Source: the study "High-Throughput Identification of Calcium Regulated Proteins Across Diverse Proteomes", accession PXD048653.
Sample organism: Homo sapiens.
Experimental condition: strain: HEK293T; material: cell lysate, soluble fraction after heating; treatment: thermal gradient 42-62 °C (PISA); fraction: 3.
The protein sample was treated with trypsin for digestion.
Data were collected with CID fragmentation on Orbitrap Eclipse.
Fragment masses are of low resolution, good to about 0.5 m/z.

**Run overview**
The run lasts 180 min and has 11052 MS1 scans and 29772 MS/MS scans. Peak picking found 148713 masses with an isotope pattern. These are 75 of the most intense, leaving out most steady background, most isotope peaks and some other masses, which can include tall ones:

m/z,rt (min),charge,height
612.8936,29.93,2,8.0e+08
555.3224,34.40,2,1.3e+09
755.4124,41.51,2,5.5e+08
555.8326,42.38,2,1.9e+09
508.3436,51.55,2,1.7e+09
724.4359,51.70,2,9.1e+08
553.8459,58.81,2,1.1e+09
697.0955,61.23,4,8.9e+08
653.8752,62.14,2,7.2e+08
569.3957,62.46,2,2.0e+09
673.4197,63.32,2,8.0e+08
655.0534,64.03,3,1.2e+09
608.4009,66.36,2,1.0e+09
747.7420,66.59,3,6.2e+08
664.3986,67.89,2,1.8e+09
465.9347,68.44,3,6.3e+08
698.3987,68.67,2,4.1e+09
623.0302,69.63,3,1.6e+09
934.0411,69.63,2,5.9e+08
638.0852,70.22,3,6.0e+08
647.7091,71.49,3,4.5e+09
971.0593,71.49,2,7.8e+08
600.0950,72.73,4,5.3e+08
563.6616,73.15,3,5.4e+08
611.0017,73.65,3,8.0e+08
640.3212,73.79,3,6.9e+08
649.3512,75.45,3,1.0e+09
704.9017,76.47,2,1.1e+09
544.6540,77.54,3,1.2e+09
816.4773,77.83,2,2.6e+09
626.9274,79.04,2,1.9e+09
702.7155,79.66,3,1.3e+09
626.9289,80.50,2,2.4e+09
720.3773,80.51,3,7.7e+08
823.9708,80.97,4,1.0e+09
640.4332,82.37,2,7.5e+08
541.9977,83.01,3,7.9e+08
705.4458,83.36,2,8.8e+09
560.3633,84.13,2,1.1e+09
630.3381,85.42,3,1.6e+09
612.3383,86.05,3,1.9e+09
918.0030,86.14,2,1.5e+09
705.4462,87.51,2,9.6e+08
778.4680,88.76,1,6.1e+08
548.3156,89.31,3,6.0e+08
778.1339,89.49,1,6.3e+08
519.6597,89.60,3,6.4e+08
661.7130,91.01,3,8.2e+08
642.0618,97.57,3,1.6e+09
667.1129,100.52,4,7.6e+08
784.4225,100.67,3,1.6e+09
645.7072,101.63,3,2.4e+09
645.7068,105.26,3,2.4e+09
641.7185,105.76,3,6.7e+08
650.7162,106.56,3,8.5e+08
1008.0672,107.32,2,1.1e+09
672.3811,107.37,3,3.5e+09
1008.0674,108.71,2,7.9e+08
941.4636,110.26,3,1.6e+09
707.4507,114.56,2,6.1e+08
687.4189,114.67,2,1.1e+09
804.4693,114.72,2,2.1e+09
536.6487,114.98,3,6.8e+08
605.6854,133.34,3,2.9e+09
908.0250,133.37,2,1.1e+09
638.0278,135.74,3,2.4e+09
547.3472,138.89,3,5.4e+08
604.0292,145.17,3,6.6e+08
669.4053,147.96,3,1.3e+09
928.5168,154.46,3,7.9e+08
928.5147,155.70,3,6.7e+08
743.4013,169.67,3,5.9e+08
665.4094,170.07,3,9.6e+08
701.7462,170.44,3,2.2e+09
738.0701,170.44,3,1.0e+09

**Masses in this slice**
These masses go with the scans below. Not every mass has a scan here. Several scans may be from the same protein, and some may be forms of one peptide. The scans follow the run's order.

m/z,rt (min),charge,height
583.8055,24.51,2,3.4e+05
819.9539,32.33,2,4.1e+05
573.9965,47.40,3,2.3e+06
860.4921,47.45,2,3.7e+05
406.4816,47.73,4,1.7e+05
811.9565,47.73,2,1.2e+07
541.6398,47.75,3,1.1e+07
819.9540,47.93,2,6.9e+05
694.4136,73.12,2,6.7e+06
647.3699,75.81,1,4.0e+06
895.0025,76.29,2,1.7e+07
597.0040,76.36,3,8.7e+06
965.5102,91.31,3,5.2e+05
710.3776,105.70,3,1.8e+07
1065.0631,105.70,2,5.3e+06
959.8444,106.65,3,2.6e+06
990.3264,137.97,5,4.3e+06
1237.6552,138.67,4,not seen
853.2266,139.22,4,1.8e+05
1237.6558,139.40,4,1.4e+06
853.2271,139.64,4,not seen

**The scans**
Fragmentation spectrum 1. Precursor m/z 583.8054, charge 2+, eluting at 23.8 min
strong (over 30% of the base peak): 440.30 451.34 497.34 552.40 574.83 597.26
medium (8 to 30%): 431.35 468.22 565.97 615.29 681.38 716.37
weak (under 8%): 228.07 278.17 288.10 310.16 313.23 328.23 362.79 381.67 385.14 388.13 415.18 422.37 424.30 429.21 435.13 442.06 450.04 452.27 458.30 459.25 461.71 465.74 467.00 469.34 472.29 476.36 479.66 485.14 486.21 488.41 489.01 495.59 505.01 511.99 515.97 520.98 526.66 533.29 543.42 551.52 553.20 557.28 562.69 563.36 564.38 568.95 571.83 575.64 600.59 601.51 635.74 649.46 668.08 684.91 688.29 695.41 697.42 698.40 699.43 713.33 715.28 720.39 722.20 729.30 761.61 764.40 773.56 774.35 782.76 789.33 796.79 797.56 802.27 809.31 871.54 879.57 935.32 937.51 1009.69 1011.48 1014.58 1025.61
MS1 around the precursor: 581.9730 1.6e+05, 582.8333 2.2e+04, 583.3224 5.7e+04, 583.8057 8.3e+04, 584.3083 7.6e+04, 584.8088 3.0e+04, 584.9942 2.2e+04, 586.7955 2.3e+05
Interpreted peaks: 451.34: y1; 552.40: y2; 681.38: y3; 879.57: y5; 440.30: y5^2; 497.34: y6^2; 288.10: b2; 385.14: b3; 486.21: b4; 615.29: b5; 716.37: b6; 431.35: y5-H2O^2; 468.22: b4-H2O; 597.26: b5-H2O; 698.40: b6-H2O; 688.29: a6; 574.83: precursor-H2O^2; 452.27: y1 iso1; 553.20: y2 iso1; 699.43: b6-H2O iso1
Peptide call: [Acetyl]-MNPTETK[TMTpro]
Confidence: very strong, 99%
Other possibilities: n/a
From: Calpastatin (CAST, P20810)

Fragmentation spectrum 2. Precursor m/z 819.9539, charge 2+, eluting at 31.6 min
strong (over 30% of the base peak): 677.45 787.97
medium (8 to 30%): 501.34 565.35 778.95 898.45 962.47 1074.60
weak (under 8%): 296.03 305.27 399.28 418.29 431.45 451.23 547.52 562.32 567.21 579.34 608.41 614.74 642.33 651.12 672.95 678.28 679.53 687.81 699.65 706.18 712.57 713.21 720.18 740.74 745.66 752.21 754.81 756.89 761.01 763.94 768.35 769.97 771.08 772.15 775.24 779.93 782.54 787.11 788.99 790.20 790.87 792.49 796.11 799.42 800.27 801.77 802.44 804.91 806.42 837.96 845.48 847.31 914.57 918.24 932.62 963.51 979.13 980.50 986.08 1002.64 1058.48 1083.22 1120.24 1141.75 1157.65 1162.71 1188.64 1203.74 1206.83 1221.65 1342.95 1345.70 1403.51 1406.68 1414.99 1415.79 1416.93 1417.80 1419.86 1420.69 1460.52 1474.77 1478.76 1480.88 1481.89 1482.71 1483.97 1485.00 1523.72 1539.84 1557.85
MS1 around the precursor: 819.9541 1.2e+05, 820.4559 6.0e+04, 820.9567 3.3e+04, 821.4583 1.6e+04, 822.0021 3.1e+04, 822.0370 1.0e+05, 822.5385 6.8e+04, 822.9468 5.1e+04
Interpreted peaks: 451.23: y1; 677.45: y3; 792.49: y4; 1074.60: y7; 1221.65: y8; 418.29: b1; 565.35: b2; 962.47: b6; 1188.64: b8; 562.32: y2-H2O; 678.28: y3 iso1; 963.51: b6 iso1
Peptide call: [TMTpro]-LM[Oxidation]PGQDPEK[TMTpro]
Confidence: strong, 95%
Other possibilities: n/a
From: Peptidyl-prolyl cis-trans isomerase FKBP10 (FKBP10, Q96AY3)

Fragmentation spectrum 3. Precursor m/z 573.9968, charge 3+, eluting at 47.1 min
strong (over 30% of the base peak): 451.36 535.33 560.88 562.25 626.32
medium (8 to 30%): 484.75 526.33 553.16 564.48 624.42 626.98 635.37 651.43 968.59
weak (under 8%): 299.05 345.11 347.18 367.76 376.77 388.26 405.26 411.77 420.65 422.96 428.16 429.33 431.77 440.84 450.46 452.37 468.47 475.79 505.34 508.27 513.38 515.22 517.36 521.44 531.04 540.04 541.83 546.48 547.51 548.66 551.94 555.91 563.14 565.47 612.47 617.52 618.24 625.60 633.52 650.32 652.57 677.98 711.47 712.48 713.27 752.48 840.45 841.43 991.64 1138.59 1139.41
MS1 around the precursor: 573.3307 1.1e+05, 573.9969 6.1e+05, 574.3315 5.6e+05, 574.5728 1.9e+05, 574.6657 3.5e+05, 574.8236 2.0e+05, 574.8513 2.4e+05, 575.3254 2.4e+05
Interpreted peaks: 451.36: y1; 564.48: y2; 651.43: y3; 752.48: y4; 376.77: y4^2; 440.84: y5^2; 626.98: y9^2; 624.42: b3; 711.47: b4; 840.45: b5; 968.59: b6; 484.75: b6^2; 535.33: b7^2; 635.37: b9^2; 547.51: y2-NH3; 633.52: y3-H2O; 431.77: y5-H2O^2; 411.77: b5-H2O^2; 526.33: b7-H2O^2; 1138.59: b8-H2O; 626.32: b9-H2O^2; 452.37: y1 iso1; 565.47: y2 iso1; 625.60: b3 iso1; 652.57: y3 iso1; 712.48: b4 iso1; 841.43: b5 iso1; 1139.41: b8-H2O iso1
Peptide call: [TMTpro]-YGVSEQTSLK[TMTpro]
Confidence: very strong, 99%
Other possibilities: n/a
From: Rho GTPase-activating protein 21 (ARHGAP21, Q5T5U3)

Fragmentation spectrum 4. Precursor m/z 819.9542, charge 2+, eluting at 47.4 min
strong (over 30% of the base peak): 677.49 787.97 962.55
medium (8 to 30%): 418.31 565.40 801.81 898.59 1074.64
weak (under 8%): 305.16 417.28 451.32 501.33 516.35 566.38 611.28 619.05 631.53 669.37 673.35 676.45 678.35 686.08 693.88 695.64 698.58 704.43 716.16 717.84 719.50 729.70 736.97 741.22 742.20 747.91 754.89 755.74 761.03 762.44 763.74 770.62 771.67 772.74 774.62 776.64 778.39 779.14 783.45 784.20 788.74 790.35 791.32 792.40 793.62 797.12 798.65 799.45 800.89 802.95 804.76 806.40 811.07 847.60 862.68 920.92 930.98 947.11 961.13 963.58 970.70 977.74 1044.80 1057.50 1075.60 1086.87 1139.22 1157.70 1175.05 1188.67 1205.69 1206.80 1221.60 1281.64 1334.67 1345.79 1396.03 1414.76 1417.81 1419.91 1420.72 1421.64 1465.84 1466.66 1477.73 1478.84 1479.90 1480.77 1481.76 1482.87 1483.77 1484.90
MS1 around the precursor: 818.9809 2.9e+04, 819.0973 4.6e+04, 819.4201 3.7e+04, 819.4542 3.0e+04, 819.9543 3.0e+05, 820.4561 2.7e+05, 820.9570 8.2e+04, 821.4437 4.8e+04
Same precursor as scan 2, but 16 min later. The peaks in common include scan 2's b2, b6, b8, y1, y3, y4, y7 and y8.
Interpreted peaks: 451.32: y1; 677.49: y3; 792.40: y4; 1074.64: y7; 1221.60: y8; 418.31: b1; 565.40: b2; 847.60: b5; 962.55: b6; 1188.67: b8; 566.38: b2 iso1; 678.35: y3 iso1; 963.58: b6 iso1; 1075.60: y7 iso1
Peptide call: [TMTpro]-LM[Oxidation]PGQDPEK[TMTpro]
Confidence: very strong, 99%
Other possibilities: n/a
From: Peptidyl-prolyl cis-trans isomerase FKBP10 (FKBP10, Q96AY3)

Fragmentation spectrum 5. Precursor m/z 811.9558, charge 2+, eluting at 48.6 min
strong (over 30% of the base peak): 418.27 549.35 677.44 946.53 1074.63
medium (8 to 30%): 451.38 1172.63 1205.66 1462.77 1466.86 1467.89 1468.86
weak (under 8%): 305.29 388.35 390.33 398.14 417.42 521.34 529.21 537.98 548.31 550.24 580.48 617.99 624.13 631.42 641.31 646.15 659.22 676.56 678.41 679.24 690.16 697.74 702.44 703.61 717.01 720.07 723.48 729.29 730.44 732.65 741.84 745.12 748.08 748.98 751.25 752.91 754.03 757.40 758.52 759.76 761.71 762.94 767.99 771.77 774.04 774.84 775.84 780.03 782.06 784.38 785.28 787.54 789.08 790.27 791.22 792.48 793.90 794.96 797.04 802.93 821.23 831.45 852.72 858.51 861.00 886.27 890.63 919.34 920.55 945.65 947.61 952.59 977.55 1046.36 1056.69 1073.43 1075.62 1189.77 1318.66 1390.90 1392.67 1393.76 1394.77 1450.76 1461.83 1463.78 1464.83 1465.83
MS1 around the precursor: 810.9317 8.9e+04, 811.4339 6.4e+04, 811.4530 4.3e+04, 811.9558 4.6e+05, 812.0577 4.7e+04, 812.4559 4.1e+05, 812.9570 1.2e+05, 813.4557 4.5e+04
Compared with scan 2, this peptide measures about 16.00 Da lighter. Shared peaks include that scan's b1, y1, y3, y4 and y7. Shifted by that mass: that scan's b2 to 549.35, b6 to 946.53, b8 to 1172.63, y8 to 1205.66.
Interpreted peaks: 451.38: y1; 677.44: y3; 792.48: y4; 920.55: y5; 977.55: y6; 1074.63: y7; 1205.66: y8; 418.27: b1; 549.35: b2; 831.45: b5; 946.53: b6; 1172.63: b8; 1056.69: y7-H2O; 390.33: a1; 521.34: a2; 550.24: b2 iso1; 678.41: y3 iso1; 947.61: b6 iso1; 1075.62: y7 iso1
Peptide call: [TMTpro]-LMPGQDPEK[TMTpro]
Confidence: very strong, 99%
Other possibilities: n/a
From: Peptidyl-prolyl cis-trans isomerase FKBP10 (FKBP10, Q96AY3)

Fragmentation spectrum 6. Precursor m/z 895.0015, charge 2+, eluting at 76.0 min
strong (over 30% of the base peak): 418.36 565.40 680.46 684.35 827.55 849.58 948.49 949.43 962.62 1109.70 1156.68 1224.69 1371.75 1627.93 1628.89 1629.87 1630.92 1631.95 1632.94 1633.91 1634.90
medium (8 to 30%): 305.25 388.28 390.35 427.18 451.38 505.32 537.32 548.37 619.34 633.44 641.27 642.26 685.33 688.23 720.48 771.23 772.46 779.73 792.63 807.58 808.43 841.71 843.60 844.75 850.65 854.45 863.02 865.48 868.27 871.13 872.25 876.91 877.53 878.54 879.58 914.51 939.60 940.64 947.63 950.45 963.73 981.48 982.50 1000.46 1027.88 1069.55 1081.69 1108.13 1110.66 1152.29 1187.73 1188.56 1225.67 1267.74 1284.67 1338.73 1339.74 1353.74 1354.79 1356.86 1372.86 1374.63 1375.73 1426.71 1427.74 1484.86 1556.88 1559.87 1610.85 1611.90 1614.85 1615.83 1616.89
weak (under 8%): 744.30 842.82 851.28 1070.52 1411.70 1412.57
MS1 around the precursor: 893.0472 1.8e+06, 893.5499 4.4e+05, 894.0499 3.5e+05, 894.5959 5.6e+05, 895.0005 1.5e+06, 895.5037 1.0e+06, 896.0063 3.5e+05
Interpreted peaks: 451.38: y1; 565.40: y2; 680.46: y3; 827.55: y4; 940.64: y5; 1069.55: y6; 1156.68: y7; 1284.67: y8; 1371.75: y9; 418.36: b1; 505.32: b2; 633.44: b3; 720.48: b4; 849.58: b5; 962.62: b6; 1109.70: b7; 1224.69: b8; 1338.73: b9; 548.37: y2-NH3; 1267.74: y8-NH3; 1353.74: y9-H2O; 390.35: a1; 1081.69: a7; 850.65: b5 iso1; 963.73: b6 iso1; 1070.52: y6 iso1; 1110.66: b7 iso1; 1225.67: b8 iso1; 1339.74: b9 iso1; 1372.86: y9 iso1
Peptide call: [TMTpro]-ISQSELFDNK[TMTpro]
Confidence: very strong, 99%
Other possibilities: n/a
From: Disks large-associated protein 5 (DLGAP5, Q15398)

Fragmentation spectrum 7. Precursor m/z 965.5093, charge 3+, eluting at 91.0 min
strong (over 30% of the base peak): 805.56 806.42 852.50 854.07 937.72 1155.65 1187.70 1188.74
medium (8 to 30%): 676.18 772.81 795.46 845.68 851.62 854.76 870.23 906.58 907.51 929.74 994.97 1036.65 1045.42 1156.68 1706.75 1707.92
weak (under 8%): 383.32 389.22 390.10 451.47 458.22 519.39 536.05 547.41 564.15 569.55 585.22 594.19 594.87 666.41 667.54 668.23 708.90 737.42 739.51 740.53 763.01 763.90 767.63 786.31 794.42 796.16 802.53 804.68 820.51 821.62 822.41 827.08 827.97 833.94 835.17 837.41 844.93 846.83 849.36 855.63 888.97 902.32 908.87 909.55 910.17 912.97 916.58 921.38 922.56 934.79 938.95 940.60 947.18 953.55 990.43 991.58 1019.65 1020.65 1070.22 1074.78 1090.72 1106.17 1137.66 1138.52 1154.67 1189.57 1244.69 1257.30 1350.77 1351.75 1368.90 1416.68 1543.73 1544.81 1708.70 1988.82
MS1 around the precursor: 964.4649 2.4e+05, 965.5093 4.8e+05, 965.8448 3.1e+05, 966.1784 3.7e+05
Interpreted peaks: 451.47: y1; 805.56: y4; 906.58: y5; 1019.65: y6; 1090.72: y7; 1187.70: y8; 1350.77: y9; 676.18: y9^2; 821.62: y11^2; 870.23: y12^2; 547.41: b2; 820.51: b5; 907.51: b6; 1155.65: b8; 1543.73: b11; 772.81: b11^2; 1706.75: b12; 854.07: b12^2; 937.72: b14^2; 994.97: b15^2; 1045.42: b16^2; 802.53: b5-H2O; 1137.66: b8-H2O; 519.39: a2; 806.42: y4 iso1; 1020.65: y6 iso1; 1156.68: b8 iso1; 1188.74: y8 iso1; 1351.75: y9 iso1; 1544.81: b11 iso1; 1707.92: b12 iso1
Peptide call: [TMTpro]-ELATTSTM[Oxidation]PYQYPALTPEQK[TMTpro] isolated at M+1
Confidence: very strong, 99%
Other possibilities: n/a
From: Isoform 2 of Fructose-bisphosphate aldolase A (ALDOA, P04075-2)

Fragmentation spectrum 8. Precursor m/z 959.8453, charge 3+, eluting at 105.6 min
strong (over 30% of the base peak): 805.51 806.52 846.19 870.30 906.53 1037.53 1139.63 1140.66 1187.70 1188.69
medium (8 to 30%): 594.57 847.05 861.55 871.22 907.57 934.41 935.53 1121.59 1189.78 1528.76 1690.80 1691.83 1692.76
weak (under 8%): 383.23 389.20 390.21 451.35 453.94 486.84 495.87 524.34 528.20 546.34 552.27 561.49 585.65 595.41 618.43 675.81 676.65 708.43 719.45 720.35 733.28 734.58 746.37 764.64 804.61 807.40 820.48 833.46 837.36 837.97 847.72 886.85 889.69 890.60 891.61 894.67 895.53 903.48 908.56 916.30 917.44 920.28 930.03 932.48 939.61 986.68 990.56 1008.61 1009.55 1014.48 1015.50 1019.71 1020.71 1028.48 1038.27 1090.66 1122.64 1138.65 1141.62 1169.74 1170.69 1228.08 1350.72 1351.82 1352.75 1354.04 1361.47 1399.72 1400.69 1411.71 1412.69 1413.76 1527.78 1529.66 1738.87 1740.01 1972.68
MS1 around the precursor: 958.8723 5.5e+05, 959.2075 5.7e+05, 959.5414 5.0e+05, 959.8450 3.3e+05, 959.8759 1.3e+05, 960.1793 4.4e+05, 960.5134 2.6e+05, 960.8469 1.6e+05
Interpreted peaks: 451.35: y1; 708.43: y3; 805.51: y4; 906.53: y5; 1019.71: y6; 1090.66: y7; 1187.70: y8; 594.57: y8^2; 1350.72: y9; 1738.87: y12; 870.30: y12^2; 618.43: b3; 719.45: b4; 820.48: b5; 1008.61: b7; 1139.63: b8; 1399.72: b10; 1527.78: b11; 1690.80: b12; 846.19: b12^2; 930.03: b14^2; 1037.53: b16^2; 1169.74: y8-H2O; 1170.69: y8-NH3; 990.56: b7-H2O; 1121.59: b8-H2O or y17-H2O^2; 806.52: y4 iso1; 1009.55: b7 iso1; 1020.71: y6 iso1; 1140.66: b8 iso1; 1188.69: y8 iso1; 1400.69: b10 iso1; 1740.01: y12 iso1
Peptide call: [TMTpro]-ELATTSTMPYQYPALTPEQK[TMTpro]
Confidence: very strong, 99%
Other possibilities: n/a
From: Isoform 2 of Fructose-bisphosphate aldolase A (ALDOA, P04075-2)

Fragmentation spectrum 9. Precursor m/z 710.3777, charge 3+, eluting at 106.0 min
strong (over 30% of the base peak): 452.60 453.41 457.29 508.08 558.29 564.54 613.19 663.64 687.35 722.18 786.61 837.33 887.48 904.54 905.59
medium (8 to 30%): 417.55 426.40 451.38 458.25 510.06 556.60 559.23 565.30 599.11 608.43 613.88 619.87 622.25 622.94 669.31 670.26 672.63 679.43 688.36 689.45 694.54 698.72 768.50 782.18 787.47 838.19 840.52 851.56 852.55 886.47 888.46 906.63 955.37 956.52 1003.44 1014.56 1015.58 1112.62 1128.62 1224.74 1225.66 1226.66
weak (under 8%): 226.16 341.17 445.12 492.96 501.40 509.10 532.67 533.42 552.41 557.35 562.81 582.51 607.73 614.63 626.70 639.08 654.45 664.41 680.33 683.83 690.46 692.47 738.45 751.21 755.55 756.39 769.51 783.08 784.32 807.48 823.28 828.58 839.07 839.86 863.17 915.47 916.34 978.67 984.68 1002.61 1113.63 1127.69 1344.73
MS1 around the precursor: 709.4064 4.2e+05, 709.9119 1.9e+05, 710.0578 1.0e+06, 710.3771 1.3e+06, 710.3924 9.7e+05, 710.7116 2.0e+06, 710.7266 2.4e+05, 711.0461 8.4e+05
Interpreted peaks: 457.29: y4; 687.35: y6; 915.47: y8; 1002.61: y9; 738.45: b4; 851.56: b5; 426.40: b5^2; 1014.56: b6; 1127.69: b7; 564.54: b7^2; 672.63: b9^2; 722.18: b10^2; 786.61: b11^2; 837.33: b12^2; 669.31: y6-H2O; 768.50: y7-H2O; 599.11: b8-H2O^2; 663.64: b9-H2O^2; 552.41: a2; 558.29: y5 or y10^2; 688.36: y6 iso1; 852.55: b5 iso1
Peptide call: [TMTpro]-FQGTLYLSEVETPNAR
Confidence: very strong, 99%
Other possibilities: n/a
From: Decapping and exoribonuclease protein (DXO, O77932)

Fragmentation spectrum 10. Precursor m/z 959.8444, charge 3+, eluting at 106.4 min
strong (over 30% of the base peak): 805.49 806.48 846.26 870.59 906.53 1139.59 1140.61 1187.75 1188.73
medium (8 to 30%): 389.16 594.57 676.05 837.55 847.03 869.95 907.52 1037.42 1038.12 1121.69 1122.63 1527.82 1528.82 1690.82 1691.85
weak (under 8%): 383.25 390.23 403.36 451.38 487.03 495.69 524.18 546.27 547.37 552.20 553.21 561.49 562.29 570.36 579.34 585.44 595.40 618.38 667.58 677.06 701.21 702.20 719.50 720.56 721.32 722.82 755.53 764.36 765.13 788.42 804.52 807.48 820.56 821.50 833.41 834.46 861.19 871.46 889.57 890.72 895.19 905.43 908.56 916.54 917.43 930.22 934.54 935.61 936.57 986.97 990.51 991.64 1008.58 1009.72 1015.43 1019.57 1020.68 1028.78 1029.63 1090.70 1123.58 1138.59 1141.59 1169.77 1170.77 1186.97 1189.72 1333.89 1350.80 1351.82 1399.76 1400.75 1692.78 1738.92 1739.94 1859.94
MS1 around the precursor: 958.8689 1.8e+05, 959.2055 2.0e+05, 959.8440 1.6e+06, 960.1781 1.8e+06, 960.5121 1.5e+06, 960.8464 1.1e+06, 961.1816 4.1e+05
Same precursor as scan 8. Recurring here: that scan's y5, y6, y7, y8, y8^2, y9, y12 and y12^2.
Interpreted peaks: 451.38: y1; 579.34: y2; 805.49: y4; 403.36: y4^2; 906.53: y5; 1019.57: y6; 1090.70: y7; 1187.75: y8; 594.57: y8^2; 1350.80: y9; 676.05: y9^2; 1738.92: y12; 869.95: y12^2; 935.61: y13^2; 1029.63: y15^2; 547.37: b2; 618.38: b3; 719.50: b4; 820.56: b5; 1008.58: b7; 1139.59: b8; 1399.76: b10; 1527.82: b11; 764.36: b11^2; 1690.82: b12; 846.26: b12^2; 1037.42: b16^2; 788.42: y4-NH3; 1169.77: y8-H2O; 990.51: b7-H2O; 1121.69: y17-H2O^2 or b8-H2O; 806.48: y4 iso1; 821.50: b5 iso1; 991.64: b7-H2O iso1; 1009.72: b7 iso1; 1140.61: b8 iso1; 1188.73: y8 iso1; 1351.82: y9 iso1
Peptide call: [TMTpro]-ELATTSTMPYQYPALTPEQK[TMTpro]
Confidence: very strong, 99%
Other possibilities: n/a
From: Isoform 2 of Fructose-bisphosphate aldolase A (ALDOA, P04075-2)

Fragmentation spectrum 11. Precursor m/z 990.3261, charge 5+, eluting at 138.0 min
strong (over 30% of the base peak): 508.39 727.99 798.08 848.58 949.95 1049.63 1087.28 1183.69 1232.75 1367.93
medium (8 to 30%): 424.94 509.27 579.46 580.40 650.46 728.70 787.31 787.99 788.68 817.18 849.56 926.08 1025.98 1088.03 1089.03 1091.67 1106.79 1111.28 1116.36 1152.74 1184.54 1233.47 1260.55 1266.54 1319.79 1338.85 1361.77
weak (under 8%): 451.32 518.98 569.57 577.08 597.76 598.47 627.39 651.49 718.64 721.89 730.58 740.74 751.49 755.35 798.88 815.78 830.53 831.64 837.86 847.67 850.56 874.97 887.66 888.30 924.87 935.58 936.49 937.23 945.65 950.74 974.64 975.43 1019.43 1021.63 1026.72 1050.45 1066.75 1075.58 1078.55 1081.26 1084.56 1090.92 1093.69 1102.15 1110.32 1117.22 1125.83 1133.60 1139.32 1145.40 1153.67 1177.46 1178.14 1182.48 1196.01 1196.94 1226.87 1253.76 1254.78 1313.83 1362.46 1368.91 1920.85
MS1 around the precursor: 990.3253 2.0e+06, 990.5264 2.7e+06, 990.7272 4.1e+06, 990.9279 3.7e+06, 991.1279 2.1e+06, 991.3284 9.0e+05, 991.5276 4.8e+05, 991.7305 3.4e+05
Interpreted peaks: 451.32: y1; 508.39: y2; 579.46: y3; 650.46: y4; 751.49: y5; 848.58: y6; 935.58: y7; 1152.74: y9; 1253.76: y10; 627.39: y10^2; 1087.28: y19^2; 518.98: b4^2; 569.57: b5^2; 730.58: b9^2; 787.99: b10^2; 926.08: b19^3; 949.95: b20^3; 1025.98: b22^3; 1049.63: b23^3; 1116.36: b25^3; 1183.69: b27^3; 1232.75: b28^3; 1319.79: b30^3; 1338.85: b31^3; 830.53: y6-H2O; 974.64: y8-H2O; 424.94: y6^2 or b2-H2O^2; 509.27: y2 iso1; 580.40: y3 iso1; 651.49: y4 iso1; 849.56: y6 iso1; 1153.67: y9 iso1; 1254.78: y10 iso1
Peptide call: [TMTpro]-K[TMTpro]EGITGPPADSSK[TMTpro]PIGPDDAIDALSSDFTC[Carbamidomethyl]GSPTAAGK[TMTpro]
Confidence: very strong, 99%
Other possibilities: n/a
From: Calpastatin (CAST, P20810)

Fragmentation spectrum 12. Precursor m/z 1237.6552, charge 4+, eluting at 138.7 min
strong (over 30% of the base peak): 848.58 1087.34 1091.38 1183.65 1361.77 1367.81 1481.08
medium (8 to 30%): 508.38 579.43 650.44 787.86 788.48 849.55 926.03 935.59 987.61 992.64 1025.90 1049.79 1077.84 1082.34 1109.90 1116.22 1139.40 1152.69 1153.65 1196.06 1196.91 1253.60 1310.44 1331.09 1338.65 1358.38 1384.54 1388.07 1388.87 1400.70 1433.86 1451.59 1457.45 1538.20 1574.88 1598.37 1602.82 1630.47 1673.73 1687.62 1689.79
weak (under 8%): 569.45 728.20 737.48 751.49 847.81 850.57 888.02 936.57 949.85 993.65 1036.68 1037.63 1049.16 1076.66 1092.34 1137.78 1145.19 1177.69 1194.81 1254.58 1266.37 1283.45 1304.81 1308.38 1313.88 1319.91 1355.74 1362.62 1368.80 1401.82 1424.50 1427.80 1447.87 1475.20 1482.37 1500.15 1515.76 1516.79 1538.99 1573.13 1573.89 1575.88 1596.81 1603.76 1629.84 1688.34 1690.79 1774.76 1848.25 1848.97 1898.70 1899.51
Same neutral mass as scan 11, at another charge. The peaks in common include that scan's y3, y4, y5, y6, y7, y9, y10 and y19^2.
Interpreted peaks: 508.38: y2; 579.43: y3; 650.44: y4; 751.49: y5; 848.58: y6; 935.59: y7; 992.64: y8; 1152.69: y9; 1253.60: y10; 1400.70: y11; 1515.76: y12; 1602.82: y13; 1689.79: y14; 1087.34: y19^2; 1384.54: y25^2; 1687.62: y28^2; 1361.77: y36^3; 737.48: b1; 1036.68: b4; 1137.78: b5; 569.45: b5^2; 1194.81: b6; 1574.88: b10; 787.86: b10^2; 1091.38: b13^2; 1331.09: b18^2; 926.03: b19^3; 987.61: b21^3; 1538.20: b22^2; 1025.90: b22^3; 1673.73: b25^2; 1116.22: b25^3; 1183.65: b27^3; 1848.25: b28^2; 1898.70: b29^2; 1338.65: b31^3; 1367.81: b32^3; 1457.45: b35^3; 936.57: y7 iso1; 993.65: y8 iso1; 1037.63: b4 iso1; 1153.65: y9 iso1; 1254.58: y10 iso1; 1401.82: y11 iso1; 1516.79: y12 iso1; 1575.88: b10 iso1; 1603.76: y13 iso1; 1690.79: y14 iso1
Peptide call: [TMTpro]-K[TMTpro]EGITGPPADSSK[TMTpro]PIGPDDAIDALSSDFTC[Carbamidomethyl]GSPTAAGK[TMTpro]
Confidence: very strong, 99%
Other possibilities: n/a
From: Calpastatin (CAST, P20810)

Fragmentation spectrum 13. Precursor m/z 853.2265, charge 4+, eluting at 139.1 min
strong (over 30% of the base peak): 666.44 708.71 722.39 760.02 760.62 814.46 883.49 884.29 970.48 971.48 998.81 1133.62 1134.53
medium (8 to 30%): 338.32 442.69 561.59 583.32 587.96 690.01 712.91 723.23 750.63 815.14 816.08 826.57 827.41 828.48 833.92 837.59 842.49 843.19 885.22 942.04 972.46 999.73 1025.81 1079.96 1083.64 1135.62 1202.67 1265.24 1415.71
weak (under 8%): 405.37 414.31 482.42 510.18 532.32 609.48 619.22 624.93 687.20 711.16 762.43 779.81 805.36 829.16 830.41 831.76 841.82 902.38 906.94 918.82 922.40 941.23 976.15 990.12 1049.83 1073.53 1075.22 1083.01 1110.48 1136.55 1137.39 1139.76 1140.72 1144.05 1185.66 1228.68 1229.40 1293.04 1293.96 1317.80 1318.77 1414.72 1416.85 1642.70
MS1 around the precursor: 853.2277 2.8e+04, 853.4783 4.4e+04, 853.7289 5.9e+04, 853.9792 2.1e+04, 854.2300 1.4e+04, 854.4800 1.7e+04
Interpreted peaks: 338.32: y2; 826.57: y6; 883.49: y7; 970.48: y8; 1133.62: y9; 1317.80: y11; 1414.72: y12; 609.48: b5^2; 842.49: b10^2; 941.23: b12^2; 998.81: b13^2; 666.44: b13^3; 1083.01: b15^2; 722.39: b15^3; 760.02: b16^3; 814.46: b17^3; 1293.04: b19^2; 1228.68: y10-H2O; 1318.77: y11 iso1
Peptide call: [TMTpro]-NK[TMTpro]LPRPAPSLPTDPALYSGPFPFYR
Confidence: very strong, 99%
Other possibilities: n/a
From: Decapping and exoribonuclease protein (DXO, O77932)

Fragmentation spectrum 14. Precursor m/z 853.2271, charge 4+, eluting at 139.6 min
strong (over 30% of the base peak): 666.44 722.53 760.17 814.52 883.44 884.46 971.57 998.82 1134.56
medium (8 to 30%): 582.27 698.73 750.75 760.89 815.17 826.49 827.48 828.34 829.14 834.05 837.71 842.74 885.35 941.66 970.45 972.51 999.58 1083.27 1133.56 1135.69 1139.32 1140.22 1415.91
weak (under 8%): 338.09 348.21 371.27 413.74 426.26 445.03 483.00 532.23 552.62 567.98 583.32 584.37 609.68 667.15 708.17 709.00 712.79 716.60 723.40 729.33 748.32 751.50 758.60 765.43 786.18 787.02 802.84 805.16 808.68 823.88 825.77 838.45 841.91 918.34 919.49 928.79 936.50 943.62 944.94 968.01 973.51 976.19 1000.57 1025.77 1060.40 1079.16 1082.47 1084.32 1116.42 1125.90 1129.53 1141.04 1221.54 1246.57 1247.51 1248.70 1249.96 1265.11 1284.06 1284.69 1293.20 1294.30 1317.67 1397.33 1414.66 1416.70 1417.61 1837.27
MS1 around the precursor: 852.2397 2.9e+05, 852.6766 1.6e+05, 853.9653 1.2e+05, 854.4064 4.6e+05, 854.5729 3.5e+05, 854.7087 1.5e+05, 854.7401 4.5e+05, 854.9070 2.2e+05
Same precursor as scan 13 and at about the same time. The peaks in common include scan 13's b16^3, b17^3, y2, y6, y7, y8, y9 and y11.
Interpreted peaks: 338.09: y2; 582.27: y4; 729.33: y5; 826.49: y6; 413.74: y6^2; 883.44: y7; 970.45: y8; 1133.56: y9; 1246.57: y10; 1317.67: y11; 765.43: y13^2; 426.26: b2^2; 483.00: b3^2; 998.82: b13^2; 666.44: b13^3; 722.53: b15^3; 1139.32: b16^2; 760.17: b16^3; 814.52: b17^3; 698.73: b14^3 or y12-H2O^2; 583.32: y4 iso1
Peptide call: [TMTpro]-NK[TMTpro]LPRPAPSLPTDPALYSGPFPFYR
Confidence: very strong, 99%
Other possibilities: n/a
From: Decapping and exoribonuclease protein (DXO, O77932)

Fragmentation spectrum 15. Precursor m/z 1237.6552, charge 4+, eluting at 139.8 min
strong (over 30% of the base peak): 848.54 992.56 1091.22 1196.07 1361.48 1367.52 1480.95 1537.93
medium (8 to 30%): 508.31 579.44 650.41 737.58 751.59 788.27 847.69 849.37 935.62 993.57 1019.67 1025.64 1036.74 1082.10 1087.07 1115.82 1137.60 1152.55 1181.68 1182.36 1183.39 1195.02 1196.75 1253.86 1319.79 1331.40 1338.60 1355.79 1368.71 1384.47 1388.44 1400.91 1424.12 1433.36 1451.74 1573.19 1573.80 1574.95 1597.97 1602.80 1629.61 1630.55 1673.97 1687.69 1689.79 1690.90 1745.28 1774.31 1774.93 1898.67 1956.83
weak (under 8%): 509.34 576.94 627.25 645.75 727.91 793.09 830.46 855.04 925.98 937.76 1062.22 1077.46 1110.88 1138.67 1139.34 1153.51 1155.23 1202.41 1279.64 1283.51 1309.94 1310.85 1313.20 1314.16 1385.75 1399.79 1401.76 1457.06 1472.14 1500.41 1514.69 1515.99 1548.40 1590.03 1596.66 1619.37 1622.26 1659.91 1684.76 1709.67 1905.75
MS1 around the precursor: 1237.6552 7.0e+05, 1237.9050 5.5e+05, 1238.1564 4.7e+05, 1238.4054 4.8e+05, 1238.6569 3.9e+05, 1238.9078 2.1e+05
The same precursor as scan 12. The peaks in common include scan 12's y7, y8, y9, y13, y14, y25^2, y28^2 and y36^3.
Interpreted peaks: 508.31: y2; 579.44: y3; 650.41: y4; 751.59: y5; 848.54: y6; 935.62: y7; 992.56: y8; 1152.55: y9; 576.94: y9^2; 627.25: y10^2; 1602.80: y13; 1689.79: y14; 1384.47: y25^2; 1687.69: y28^2; 1745.28: y29^2; 1956.83: y34^2; 1361.48: y36^3; 737.58: b1; 1036.74: b4; 1137.60: b5; 1574.95: b10; 788.27: b10^2; 1091.22: b13^2; 1196.07: b15^2; 1388.44: b19^2; 1424.12: b20^2; 1537.93: b22^2; 1025.64: b22^3; 1573.80: b23^2; 1774.93: b27^2; 1183.39: b27^3; 1898.67: b29^2; 1338.60: b31^3; 1367.52: b32^3; 830.46: y6-H2O; 1019.67: b4-NH3; 1087.07: y19^2 or b24^3; 509.34: y2 iso1; 849.37: y6 iso1; 993.57: y8 iso1; 1138.67: b5 iso1; 1153.51: y9 iso1; 1690.90: y14 iso1
Peptide call: [TMTpro]-K[TMTpro]EGITGPPADSSK[TMTpro]PIGPDDAIDALSSDFTC[Carbamidomethyl]GSPTAAGK[TMTpro]
Confidence: very strong, 99%
Other possibilities: n/a
From: Calpastatin (CAST, P20810)

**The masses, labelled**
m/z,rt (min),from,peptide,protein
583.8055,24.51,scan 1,[Acetyl]-MNPTETK[TMTpro],CAST
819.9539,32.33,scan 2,[TMTpro]-LM[Oxidation]PGQDPEK[TMTpro],FKBP10
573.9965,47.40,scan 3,[TMTpro]-YGVSEQTSLK[TMTpro],ARHGAP21
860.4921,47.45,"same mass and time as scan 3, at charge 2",[TMTpro]-YGVSEQTSLK[TMTpro],ARHGAP21
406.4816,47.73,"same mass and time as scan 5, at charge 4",[TMTpro]-LMPGQDPEK[TMTpro],FKBP10
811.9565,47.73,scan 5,[TMTpro]-LMPGQDPEK[TMTpro],FKBP10
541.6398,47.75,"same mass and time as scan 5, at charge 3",[TMTpro]-LMPGQDPEK[TMTpro],FKBP10
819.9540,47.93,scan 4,[TMTpro]-LM[Oxidation]PGQDPEK[TMTpro],FKBP10
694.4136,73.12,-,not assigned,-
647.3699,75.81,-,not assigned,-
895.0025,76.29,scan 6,[TMTpro]-ISQSELFDNK[TMTpro],DLGAP5
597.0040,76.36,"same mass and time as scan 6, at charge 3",[TMTpro]-ISQSELFDNK[TMTpro],DLGAP5
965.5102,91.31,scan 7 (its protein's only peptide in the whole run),[TMTpro]-ELATTSTM[Oxidation]PYQYPALTPEQK[TMTpro] isolated at M+1,ALDOA (rests on one peptide)
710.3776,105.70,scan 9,[TMTpro]-FQGTLYLSEVETPNAR,DXO
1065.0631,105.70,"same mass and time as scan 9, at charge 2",[TMTpro]-FQGTLYLSEVETPNAR,DXO
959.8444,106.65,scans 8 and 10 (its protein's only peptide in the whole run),[TMTpro]-ELATTSTMPYQYPALTPEQK[TMTpro],ALDOA (rests on one peptide)
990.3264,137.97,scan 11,[TMTpro]-K[TMTpro]EGITGPPADSSK[TMTpro]PIGPDDAIDALSSDFTC[Carbamidomethyl]GSPTAAGK[TMTpro],CAST
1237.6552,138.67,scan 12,[TMTpro]-K[TMTpro]EGITGPPADSSK[TMTpro]PIGPDDAIDALSSDFTC[Carbamidomethyl]GSPTAAGK[TMTpro],CAST
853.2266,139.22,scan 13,[TMTpro]-NK[TMTpro]LPRPAPSLPTDPALYSGPFPFYR,DXO
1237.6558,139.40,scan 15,[TMTpro]-K[TMTpro]EGITGPPADSSK[TMTpro]PIGPDDAIDALSSDFTC[Carbamidomethyl]GSPTAAGK[TMTpro],CAST
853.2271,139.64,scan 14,[TMTpro]-NK[TMTpro]LPRPAPSLPTDPALYSGPFPFYR,DXO

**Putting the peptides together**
- Scans 1, 11, 12 and 15: 2 peptides of Calpastatin (CAST, P20810). These scans cover residues 1-7 and 212-249 of its 708 residues.
- Scans 9, 13 and 14: 2 peptides of Decapping and exoribonuclease protein (DXO, O77932). These scans cover residues 20-44 and 156-171 of its 396 residues.